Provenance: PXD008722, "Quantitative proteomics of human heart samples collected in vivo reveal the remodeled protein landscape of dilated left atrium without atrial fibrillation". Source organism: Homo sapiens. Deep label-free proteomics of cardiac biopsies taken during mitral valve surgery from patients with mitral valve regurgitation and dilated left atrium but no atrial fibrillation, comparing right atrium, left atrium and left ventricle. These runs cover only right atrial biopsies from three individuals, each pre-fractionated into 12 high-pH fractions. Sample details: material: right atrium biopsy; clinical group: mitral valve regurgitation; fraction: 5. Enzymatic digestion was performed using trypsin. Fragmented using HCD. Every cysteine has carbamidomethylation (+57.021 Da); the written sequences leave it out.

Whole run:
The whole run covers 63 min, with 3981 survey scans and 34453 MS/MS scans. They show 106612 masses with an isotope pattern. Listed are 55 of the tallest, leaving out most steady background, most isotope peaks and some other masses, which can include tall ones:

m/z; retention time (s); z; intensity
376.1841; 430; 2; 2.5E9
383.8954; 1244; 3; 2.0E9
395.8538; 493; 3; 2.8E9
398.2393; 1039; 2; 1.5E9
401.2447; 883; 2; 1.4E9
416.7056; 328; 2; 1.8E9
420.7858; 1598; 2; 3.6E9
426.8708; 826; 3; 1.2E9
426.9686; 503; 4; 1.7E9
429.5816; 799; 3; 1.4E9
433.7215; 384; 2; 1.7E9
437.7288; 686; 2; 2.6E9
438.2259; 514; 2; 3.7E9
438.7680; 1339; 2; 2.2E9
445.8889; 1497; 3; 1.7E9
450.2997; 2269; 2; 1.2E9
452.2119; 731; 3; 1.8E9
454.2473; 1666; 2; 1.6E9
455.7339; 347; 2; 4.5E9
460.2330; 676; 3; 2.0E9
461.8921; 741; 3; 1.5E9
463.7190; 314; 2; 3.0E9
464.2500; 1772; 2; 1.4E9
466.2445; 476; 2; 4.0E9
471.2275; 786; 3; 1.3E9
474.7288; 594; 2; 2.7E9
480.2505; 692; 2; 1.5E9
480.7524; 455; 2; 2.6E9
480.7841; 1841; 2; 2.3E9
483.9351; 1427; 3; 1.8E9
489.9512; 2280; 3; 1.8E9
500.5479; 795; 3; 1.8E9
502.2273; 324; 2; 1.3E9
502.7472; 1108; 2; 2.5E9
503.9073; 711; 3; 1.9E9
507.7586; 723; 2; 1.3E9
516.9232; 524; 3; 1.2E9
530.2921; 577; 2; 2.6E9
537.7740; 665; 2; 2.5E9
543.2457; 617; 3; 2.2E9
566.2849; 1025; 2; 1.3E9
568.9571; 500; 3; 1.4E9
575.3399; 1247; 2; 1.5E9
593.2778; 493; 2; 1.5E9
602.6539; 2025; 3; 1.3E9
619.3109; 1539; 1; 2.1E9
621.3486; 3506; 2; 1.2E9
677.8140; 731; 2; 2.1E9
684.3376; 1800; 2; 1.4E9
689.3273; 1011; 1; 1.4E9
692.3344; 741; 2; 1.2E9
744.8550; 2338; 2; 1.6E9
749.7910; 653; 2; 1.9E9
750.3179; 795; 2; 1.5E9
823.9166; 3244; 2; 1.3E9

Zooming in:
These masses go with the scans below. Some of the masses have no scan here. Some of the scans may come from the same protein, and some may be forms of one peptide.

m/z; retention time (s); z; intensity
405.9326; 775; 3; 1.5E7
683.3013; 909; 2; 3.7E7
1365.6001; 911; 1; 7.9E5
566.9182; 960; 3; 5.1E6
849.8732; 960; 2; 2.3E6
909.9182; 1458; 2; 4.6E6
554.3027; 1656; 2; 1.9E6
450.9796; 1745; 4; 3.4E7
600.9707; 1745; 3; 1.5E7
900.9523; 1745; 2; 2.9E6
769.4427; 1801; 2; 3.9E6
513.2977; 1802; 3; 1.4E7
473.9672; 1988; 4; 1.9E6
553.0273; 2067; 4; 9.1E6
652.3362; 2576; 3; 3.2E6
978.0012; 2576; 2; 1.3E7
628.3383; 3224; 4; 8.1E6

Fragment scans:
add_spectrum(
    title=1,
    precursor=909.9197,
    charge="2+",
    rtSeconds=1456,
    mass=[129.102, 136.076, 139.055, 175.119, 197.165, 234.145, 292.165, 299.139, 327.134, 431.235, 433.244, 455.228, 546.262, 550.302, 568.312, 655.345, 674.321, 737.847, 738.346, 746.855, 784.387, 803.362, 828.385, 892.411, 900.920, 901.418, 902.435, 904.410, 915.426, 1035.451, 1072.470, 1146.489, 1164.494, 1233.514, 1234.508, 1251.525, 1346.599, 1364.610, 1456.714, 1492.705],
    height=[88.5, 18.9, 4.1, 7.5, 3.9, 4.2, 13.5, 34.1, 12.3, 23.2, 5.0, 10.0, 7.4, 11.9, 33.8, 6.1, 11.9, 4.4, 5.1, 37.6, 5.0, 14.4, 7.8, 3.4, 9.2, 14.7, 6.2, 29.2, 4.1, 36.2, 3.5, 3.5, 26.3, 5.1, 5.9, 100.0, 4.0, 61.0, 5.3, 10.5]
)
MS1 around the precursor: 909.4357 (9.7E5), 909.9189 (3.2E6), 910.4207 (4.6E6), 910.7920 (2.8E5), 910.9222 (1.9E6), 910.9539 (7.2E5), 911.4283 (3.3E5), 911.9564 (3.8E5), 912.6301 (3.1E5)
Labelled peaks: 175.119 [y1+ +R] | 431.235 [y3+ +QQ] | 546.262 [y4+ +D] | 674.321 [y5+ +Q] | 803.362 [y6+ +E] | 904.410 [y7+ +T] | 1035.451 [y8+ +M] | 1164.494 [y9+ +E] | 1251.525 [y10+ +S] | 1364.610 [y11+ +L] | 1492.705 [y12+ +K] | 746.855 [y12++] | 828.385 [y13++ +Y] | 327.134 [b2+ +YY] | 455.228 [b3+ +K] | 568.312 [b4+ +L] | 655.345 [b5+ +S] | 784.387 [b6+ +E] | 915.426 [b7+ +M] | 1146.489 [y9-H2O+] | 1233.514 [y10-H2O+] | 1234.508 [y10-NH3+] | 1346.599 [y11-H2O+] | 737.847 [y12-H2O++] | 738.346 [y12-NH3++] | 550.302 [b4-H2O+] | 299.139 [a2+] | 900.920 [precursor-H2O++] | 292.165 [int(YK)] | 136.076 [imm. Y] | 901.418 [precursor-H2O++ iso1]
Match: YYKLSEMTEQDQQR
How sure: 99%

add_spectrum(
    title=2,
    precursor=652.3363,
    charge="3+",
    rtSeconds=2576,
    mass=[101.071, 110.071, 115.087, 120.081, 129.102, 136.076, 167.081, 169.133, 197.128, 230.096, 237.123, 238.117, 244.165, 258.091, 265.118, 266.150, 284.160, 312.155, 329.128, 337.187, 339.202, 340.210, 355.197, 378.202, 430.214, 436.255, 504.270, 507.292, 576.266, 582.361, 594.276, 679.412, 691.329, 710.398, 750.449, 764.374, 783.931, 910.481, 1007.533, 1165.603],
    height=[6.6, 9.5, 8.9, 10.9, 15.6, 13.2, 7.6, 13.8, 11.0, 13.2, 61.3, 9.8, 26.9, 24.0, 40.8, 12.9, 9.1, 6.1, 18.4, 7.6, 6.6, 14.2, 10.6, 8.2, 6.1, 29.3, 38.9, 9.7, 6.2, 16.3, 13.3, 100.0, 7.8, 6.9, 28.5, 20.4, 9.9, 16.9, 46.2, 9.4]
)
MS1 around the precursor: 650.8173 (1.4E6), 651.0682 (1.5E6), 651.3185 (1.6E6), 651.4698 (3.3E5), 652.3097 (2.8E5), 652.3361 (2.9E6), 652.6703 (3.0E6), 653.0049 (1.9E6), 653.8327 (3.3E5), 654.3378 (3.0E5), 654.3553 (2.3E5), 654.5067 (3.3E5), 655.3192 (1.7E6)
Labelled peaks: 244.165 [y2+ +PK] | 582.361 [y5+ +PLQ] | 679.412 [y6+ +P] | 340.210 [y6++] | 750.449 [y7+ +A] | 910.481 [y8+ +C] | 1007.533 [y9+ +P] | 504.270 [y9++] | 1165.603 [y11+ +SA] | 265.118 [b2+ +TY] | 378.202 [b3+ +I] | 594.276 [b5+ +TD] | 691.329 [b6+ +P] | 129.102 [y1-H2O+] | 355.197 [y3-NH3+] | 576.266 [b5-H2O+] | 237.123 [a2+] | 169.133 [int(PV-CO)] | 197.128 [int(PV)] | 230.096 [int(PC-CO)] | 258.091 [int(PC)] | 266.150 [int(APP)] | 284.160 [int(PVS)] | 312.155 [int(DPV)] | 329.128 [int(APC)] | 339.202 [int(PLQ)] | 436.255 [int(PPLQ)] | 101.071 [imm. Q] | 136.076 [imm. Y]
Match: TYITDPVSAPCAPPLQPK
How sure: 99%

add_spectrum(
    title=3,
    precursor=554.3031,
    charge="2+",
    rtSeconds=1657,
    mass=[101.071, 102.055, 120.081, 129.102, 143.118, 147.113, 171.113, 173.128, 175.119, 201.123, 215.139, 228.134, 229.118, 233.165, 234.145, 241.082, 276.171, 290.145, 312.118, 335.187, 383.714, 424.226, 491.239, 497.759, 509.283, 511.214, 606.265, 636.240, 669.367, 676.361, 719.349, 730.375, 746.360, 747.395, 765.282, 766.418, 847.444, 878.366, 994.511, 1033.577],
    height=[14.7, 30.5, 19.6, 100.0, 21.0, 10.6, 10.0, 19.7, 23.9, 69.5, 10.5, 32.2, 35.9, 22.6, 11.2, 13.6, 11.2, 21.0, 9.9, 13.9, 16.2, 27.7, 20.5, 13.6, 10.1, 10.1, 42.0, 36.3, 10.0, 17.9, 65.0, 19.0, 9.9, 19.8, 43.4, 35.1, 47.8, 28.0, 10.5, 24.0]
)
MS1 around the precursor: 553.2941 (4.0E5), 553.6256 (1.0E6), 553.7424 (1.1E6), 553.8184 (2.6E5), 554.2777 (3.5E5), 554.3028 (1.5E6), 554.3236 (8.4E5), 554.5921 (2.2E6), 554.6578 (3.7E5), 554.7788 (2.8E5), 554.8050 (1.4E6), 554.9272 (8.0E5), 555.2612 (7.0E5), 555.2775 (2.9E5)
Labelled peaks: 175.119 [y1+ +R] | 491.239 [y4+ +QMG] | 606.265 [y5+ +D] | 719.349 [y6+ +I] | 847.444 [y7+ +K] | 424.226 [y7++] | 994.511 [y8+ +F] | 497.759 [y8++] | 233.165 [a2+] | 101.071 [imm. Q] | 120.081 [imm. F]
Match: IFKIDQMGR
How sure: 99%

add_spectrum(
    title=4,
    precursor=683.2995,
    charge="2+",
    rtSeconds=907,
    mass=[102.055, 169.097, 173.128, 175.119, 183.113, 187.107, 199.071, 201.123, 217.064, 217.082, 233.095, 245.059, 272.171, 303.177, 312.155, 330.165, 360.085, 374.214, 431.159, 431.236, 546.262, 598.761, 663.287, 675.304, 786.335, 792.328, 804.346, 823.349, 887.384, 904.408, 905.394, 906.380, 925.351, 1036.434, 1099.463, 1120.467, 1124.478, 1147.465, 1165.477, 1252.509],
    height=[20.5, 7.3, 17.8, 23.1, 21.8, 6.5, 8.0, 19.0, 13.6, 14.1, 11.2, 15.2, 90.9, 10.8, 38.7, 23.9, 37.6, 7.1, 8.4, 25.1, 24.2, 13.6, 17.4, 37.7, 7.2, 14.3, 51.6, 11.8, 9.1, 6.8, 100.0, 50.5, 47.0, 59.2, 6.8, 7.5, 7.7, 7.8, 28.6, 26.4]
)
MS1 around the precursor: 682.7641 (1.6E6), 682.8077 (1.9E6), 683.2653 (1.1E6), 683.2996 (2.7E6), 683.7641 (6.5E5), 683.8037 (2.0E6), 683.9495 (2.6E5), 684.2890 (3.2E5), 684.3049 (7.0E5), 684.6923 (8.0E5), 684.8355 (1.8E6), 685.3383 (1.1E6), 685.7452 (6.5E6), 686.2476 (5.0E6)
Against scan 1, the neutral mass is about 453.24 Da lighter. Recurring here: scan 1's y1+, y3+ and y4+.
Labelled peaks: 175.119 [y1+ +R] | 303.177 [y2+ +Q] | 431.236 [y3+ +Q] | 546.262 [y4+ +D] | 675.304 [y5+ +Q(deam)] | 804.346 [y6+ +E] | 905.394 [y7+ +T] | 1036.434 [y8+ +M] | 1165.477 [y9+ +E] | 1252.509 [y10+ +S] | 201.123 [b2+ +LS] | 330.165 [b3+ +E] | 786.335 [y6-H2O+] | 887.384 [y7-H2O+] | 1147.465 [y9-H2O+] | 183.113 [b2-H2O+] | 312.155 [b3-H2O+] | 173.128 [a2+] | 199.071 [int(SE-H2O)] | 217.082 [int(SE)] | 233.095 [int(MT)] | 102.055 [imm. E]
Match: LSEMTEQ(deam)DQQR
How sure: 99%

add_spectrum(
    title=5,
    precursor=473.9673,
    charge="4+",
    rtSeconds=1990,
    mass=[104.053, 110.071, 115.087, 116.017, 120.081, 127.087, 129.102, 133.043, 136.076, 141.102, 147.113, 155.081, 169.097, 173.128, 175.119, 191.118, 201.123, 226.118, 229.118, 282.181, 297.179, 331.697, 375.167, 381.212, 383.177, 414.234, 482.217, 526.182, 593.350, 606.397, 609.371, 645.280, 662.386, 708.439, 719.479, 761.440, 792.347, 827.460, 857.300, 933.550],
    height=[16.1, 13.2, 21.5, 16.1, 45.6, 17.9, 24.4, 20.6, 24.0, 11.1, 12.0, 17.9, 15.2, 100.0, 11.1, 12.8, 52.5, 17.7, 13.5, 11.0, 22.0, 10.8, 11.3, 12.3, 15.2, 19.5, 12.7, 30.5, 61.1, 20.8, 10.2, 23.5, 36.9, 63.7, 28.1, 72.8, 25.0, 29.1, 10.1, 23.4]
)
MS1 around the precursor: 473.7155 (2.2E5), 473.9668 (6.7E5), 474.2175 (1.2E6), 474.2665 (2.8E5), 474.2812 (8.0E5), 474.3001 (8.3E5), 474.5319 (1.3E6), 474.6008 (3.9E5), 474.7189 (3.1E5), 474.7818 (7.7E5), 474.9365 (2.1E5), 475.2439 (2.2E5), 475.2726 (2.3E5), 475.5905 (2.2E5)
Labelled peaks: 147.113 [y1+ +K] | 381.212 [y3+ +YA] | 662.386 [y6+ +PAI] | 331.697 [y6++] | 526.182 [b4+] | 857.300 [b7+ +MAE] | 129.102 [y1-H2O+] | 201.123 [y2-NH3+] | 282.181 [int(PAI)] | 375.167 [int(CLT)] | 104.053 [imm. M] | 110.071 [imm. H] | 133.043 [imm. C(cam)] | 136.076 [imm. Y]
Match: HNNCMAECLTPAIYAK
How sure: 90%

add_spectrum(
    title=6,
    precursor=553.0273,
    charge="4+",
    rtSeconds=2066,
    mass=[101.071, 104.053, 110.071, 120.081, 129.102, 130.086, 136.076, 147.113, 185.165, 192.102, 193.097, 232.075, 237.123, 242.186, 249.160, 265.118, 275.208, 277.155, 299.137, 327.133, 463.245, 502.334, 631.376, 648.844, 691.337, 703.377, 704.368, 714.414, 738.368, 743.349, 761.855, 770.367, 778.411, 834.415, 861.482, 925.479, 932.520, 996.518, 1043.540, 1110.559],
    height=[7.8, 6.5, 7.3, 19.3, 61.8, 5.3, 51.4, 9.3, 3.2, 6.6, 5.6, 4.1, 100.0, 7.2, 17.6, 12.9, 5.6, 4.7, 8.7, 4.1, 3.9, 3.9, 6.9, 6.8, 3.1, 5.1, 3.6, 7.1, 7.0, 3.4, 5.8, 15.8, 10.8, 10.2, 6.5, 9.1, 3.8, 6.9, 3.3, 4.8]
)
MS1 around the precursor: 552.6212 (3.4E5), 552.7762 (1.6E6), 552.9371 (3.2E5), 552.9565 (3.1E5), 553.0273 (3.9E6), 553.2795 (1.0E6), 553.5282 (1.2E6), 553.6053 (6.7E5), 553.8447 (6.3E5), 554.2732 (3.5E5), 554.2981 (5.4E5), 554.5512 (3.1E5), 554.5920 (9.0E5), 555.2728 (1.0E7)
Labelled peaks: 147.113 [y1+ +K] | 275.208 [y2+ +K] | 502.334 [y4+ +NL] | 631.376 [y5+ +E] | 778.411 [y6+ +M(ox)] | 925.479 [y7+ +F] | 463.245 [y7++] | 996.518 [y8+ +A] | 1110.559 [y9+ +N] | 770.367 [y13++] | 834.415 [y14++ +K] | 265.118 [b2+ +TY] | 129.102 [y1-H2O+] | 130.086 [y1-NH3+] | 714.414 [y6-CH4SO+] | 861.482 [y7-CH4SO+] | 932.520 [y8-CH4SO+] | 738.368 [y13-CH4SO++] | 761.855 [y13-NH3++] | 237.123 [a2+] | 242.186 [int(LK)] | 249.160 [int(YL-CO)] | 277.155 [int(YL)] | 299.137 [int(PSN)] | 327.133 [int(YY)] | 104.053 [imm. M] | 120.081 [imm. F] | 136.076 [imm. Y]
Match: TYYLKPSNMNAFM(ox)ENLKK at M+1
How sure: 99%

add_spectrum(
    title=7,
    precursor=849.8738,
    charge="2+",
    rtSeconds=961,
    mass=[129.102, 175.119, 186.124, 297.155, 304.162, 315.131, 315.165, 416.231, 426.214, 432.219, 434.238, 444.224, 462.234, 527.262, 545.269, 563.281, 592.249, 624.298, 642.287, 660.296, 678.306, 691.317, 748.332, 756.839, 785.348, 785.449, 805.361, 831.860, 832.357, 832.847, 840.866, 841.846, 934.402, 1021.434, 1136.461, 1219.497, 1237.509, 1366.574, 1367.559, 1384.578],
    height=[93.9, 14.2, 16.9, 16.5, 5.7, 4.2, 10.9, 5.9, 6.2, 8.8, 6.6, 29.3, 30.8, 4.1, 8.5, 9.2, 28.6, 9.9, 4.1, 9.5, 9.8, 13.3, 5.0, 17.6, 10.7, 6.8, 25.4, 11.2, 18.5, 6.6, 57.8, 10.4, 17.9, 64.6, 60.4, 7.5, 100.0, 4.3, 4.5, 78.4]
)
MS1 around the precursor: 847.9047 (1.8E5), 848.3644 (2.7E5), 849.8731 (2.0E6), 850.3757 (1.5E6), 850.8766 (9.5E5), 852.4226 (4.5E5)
Labelled peaks: 175.119 [y1+ +R] | 304.162 [y2+ +E] | 432.219 [y3+ +Q] | 592.249 [y4+ +C] | 691.317 [y5+ +V] | 805.361 [y6+ +N] | 934.402 [y7+ +E] | 1021.434 [y8+ +S] | 1136.461 [y9+ +D] | 1237.509 [y10+ +T] | 1384.578 [y11+ +F] | 756.839 [y12++ +K] | 785.348 [y13++ +G] | 315.165 [b3+ +EGK] | 462.234 [b4+ +F] | 563.281 [b5+ +T] | 678.306 [b6+ +D] | 1219.497 [y10-H2O+] | 1366.574 [y11-H2O+] | 1367.559 [y11-NH3+] | 748.332 [y12-NH3++] | 297.155 [b3-H2O+] | 444.224 [b4-H2O+] | 545.269 [b5-H2O+] | 660.296 [b6-H2O+] | 434.238 [a4+] | 840.866 [precursor-H2O++] | 186.124 [int(GK)]
Match: EGKFTDSENVCQER
How sure: 99%

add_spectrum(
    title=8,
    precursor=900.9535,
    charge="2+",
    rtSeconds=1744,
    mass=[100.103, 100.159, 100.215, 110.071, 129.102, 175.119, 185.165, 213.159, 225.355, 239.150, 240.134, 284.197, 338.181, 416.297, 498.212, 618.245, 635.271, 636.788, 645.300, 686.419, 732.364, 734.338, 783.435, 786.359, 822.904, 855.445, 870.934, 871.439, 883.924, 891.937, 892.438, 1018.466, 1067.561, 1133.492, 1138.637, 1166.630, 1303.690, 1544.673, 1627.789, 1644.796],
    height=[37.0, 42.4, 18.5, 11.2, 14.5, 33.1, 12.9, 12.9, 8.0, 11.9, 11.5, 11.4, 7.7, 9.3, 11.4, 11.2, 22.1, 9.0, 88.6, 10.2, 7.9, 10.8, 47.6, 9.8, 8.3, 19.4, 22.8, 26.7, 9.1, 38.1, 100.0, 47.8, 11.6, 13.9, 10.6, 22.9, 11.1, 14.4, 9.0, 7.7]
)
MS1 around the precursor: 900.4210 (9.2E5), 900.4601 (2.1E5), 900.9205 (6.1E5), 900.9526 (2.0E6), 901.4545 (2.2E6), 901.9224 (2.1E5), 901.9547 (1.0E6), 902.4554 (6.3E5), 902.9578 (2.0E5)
Labelled peaks: 175.119 [y1+ +R] | 338.181 [y2+ +Y] | 498.212 [y3+ +C] | 635.271 [y4+ +H] | 734.338 [y5+ +V] | 1018.466 [y7+ +FH] | 1133.492 [y8+ +D] | 645.300 [y9++ +R] | 213.159 [b2+ +IV] | 284.197 [b3+ +A] | 783.435 [b7+] | 1067.561 [b9+ +FH] | 1166.630 [b10+ +V] | 1303.690 [b11+ +H] | 732.364 [b12++ +C] | 618.245 [y4-NH3+] | 636.788 [y9-NH3++] | 786.359 [y12-NH3++] | 185.165 [a2+] | 1138.637 [a10+] | 891.937 [precursor-H2O++] | 892.438 [precursor-NH3++] | 110.071 [imm. H]
Match: IVALDRDFHVHCYR
How sure: 99%

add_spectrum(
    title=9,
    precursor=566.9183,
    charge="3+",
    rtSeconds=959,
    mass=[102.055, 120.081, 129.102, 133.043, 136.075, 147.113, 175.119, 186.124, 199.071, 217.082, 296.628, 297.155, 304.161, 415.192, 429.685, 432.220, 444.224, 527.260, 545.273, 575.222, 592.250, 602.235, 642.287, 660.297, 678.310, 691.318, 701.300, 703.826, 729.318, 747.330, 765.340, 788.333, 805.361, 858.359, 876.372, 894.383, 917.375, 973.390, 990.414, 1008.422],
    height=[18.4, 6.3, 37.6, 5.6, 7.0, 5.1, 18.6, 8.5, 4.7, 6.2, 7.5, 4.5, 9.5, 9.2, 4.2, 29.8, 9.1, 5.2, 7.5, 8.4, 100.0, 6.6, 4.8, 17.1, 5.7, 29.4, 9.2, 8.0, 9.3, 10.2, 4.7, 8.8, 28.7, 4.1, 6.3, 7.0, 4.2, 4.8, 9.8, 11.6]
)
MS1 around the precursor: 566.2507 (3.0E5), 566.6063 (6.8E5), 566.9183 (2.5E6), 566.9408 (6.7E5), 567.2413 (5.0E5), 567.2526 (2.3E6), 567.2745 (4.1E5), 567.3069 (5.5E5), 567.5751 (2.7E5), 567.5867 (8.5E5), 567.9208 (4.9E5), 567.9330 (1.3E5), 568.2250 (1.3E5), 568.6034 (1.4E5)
Same neutral mass as scan 7, in a different charge state and at about the same time. Shared peaks include that scan's b6+, y1+, y2+, y3+, y4+, y5+ and y6+.
Labelled peaks: 175.119 [y1+ +R] | 304.161 [y2+ +E] | 432.220 [y3+ +Q] | 592.250 [y4+ +C] | 296.628 [y4++] | 691.318 [y5+ +V] | 805.361 [y6+ +N] | 678.310 [b6+] | 765.340 [b7+ +S] | 894.383 [b8+ +E] | 1008.422 [b9+ +N] | 415.192 [y3-NH3+] | 575.222 [y4-NH3+] | 788.333 [y6-NH3+] | 917.375 [y7-NH3+] | 297.155 [b3-H2O+] | 444.224 [b4-H2O+] | 545.273 [b5-H2O+] | 660.297 [b6-H2O+] | 747.330 [b7-H2O+] | 876.372 [b8-H2O+] | 990.414 [b9-H2O+] | 102.055 [a1+] | 186.124 [int(GK)] | 199.071 [int(TD-H2O)] | 217.082 [int(TD)] | 120.081 [imm. F] | 133.043 [imm. C(cam)]
Match: EGKFTDSENVCQER
How sure: 99%

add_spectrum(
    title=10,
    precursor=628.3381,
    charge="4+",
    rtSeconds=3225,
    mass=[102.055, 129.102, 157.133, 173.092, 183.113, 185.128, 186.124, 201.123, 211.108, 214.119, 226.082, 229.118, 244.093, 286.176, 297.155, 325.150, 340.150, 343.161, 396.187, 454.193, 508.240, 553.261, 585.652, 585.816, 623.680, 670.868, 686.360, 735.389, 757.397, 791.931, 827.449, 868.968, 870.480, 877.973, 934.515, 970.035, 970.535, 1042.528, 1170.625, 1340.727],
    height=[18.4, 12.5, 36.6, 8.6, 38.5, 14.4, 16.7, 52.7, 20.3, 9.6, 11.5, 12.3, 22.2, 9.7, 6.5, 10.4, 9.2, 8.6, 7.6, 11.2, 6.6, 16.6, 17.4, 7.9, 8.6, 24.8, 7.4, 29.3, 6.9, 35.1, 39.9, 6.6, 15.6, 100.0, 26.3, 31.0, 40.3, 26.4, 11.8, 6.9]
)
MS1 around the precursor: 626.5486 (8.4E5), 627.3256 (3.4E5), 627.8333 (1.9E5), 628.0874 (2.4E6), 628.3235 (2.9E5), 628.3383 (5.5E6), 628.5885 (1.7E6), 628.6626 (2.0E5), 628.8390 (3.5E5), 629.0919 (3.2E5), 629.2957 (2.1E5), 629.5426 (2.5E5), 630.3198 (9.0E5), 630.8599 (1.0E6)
Labelled peaks: 686.360 [y5+] | 757.397 [y6+ +A] | 870.480 [y7+ +L] | 1042.528 [y9+ +GD] | 1170.625 [y10+ +K] | 585.816 [y10++] | 1340.727 [y12+ +GL] | 670.868 [y12++] | 735.389 [y13++ +E] | 791.931 [y14++ +L] | 827.449 [y15++ +A] | 877.973 [y16++ +T] | 585.652 [y16+++] | 934.515 [y17++ +I] | 970.035 [y18++ +A] | 229.118 [b2+ +EV] | 129.102 [y1-H2O+] | 868.968 [y16-H2O++] | 211.108 [b2-H2O+] | 340.150 [b3-H2O+] | 454.193 [b4-H2O+] | 553.261 [b5-H2O+] | 102.055 [a1+] | 201.123 [a2+] | 157.133 [int(AI-CO)] | 173.092 [int(TA)] | 185.128 [int(AI)] | 186.124 [int(KG)] | 214.119 [int(NV)] | 226.082 [int(EN-H2O)] | 244.093 [int(EN)] | 286.176 [int(AIT)] | 325.150 [int(VEN-H2O)] | 343.161 [int(VEN)] | 970.535 [y18++ iso1]
Match: EVENVAITALEGLKGDLAGRYYK at M+1
How sure: 99%

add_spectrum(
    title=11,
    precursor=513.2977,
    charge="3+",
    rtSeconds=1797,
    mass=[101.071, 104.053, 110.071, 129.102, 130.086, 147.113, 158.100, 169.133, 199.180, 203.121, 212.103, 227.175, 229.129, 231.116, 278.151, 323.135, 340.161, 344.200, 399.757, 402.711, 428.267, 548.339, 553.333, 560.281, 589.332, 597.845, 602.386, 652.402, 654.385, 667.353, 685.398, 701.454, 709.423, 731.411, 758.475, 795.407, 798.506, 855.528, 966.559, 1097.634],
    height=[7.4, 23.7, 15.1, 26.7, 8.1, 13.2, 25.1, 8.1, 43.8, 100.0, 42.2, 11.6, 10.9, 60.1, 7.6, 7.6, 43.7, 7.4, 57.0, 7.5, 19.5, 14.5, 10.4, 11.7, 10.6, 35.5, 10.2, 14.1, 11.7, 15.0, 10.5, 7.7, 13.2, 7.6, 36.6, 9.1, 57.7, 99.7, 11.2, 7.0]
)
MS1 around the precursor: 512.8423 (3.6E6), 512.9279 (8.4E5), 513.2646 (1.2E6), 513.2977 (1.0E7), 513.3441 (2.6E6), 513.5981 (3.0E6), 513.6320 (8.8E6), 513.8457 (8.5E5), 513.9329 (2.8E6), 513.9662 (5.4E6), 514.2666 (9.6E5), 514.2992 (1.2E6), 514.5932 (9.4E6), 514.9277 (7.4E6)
Labelled peaks: 147.113 [y1+ +K] | 548.339 [y5+] | 758.475 [y7+ +PL] | 855.528 [y8+ +P] | 428.267 [y8++] | 1097.634 [y10+ +NQ] | 597.845 [y11++ +P] | 654.385 [y12++ +I] | 231.116 [b2+ +MV] | 344.200 [b3+ +I] | 129.102 [y1-H2O+] | 130.086 [y1-NH3+] | 966.559 [y9-NH3+] | 589.332 [y11-NH3++] | 203.121 [a2+] | 212.103 [int(PN)] | 340.161 [int(PNQ)] | 101.071 [imm. Q] | 104.053 [imm. M]
Match: MVIPNQPPLTATKK
How sure: 99%

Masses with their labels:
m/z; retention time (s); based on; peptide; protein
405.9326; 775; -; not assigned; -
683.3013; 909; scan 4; LSEMTEQ(deam)DQQR; CKMT2
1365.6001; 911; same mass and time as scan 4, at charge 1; LSEMTEQ(deam)DQQR; CKMT2
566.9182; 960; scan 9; EGKFTDSENVCQER; AFM
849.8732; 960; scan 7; EGKFTDSENVCQER; AFM
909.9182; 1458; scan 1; YYKLSEMTEQDQQR; CKMT2
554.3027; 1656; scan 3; IFKIDQMGR; GHITM
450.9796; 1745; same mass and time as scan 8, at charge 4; IVALDRDFHVHCYR; LPP
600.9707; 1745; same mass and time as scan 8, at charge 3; IVALDRDFHVHCYR; LPP
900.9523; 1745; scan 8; IVALDRDFHVHCYR; LPP
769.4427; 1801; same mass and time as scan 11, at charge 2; MVIPNQPPLTATKK; LPP
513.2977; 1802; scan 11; MVIPNQPPLTATKK; LPP
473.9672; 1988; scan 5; HNNCMAECLTPAIYAK; CKMT2
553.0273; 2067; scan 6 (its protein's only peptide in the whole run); TYYLKPSNMNAFM(ox)ENLKK at M+1; NIPSNAP3B (rests on one peptide)
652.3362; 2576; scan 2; TYITDPVSAPCAPPLQPK; LPP
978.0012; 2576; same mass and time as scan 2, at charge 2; TYITDPVSAPCAPPLQPK; LPP
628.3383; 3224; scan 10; EVENVAITALEGLKGDLAGRYYK at M+1; CKMT2

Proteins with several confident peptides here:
- Scans 1, 4, 5 and 10: 4 peptides of Creatine kinase S-type, mitochondrial (CKMT2, P17540). These scans cover residues 60-75 and 187-220 of its 419 residues.
- Scans 2, 8 and 11: 3 peptides of Lipoma-preferred partner (LPP, Q93052). These scans cover residues 164-177, 354-371 and 555-568 of its 612 residues.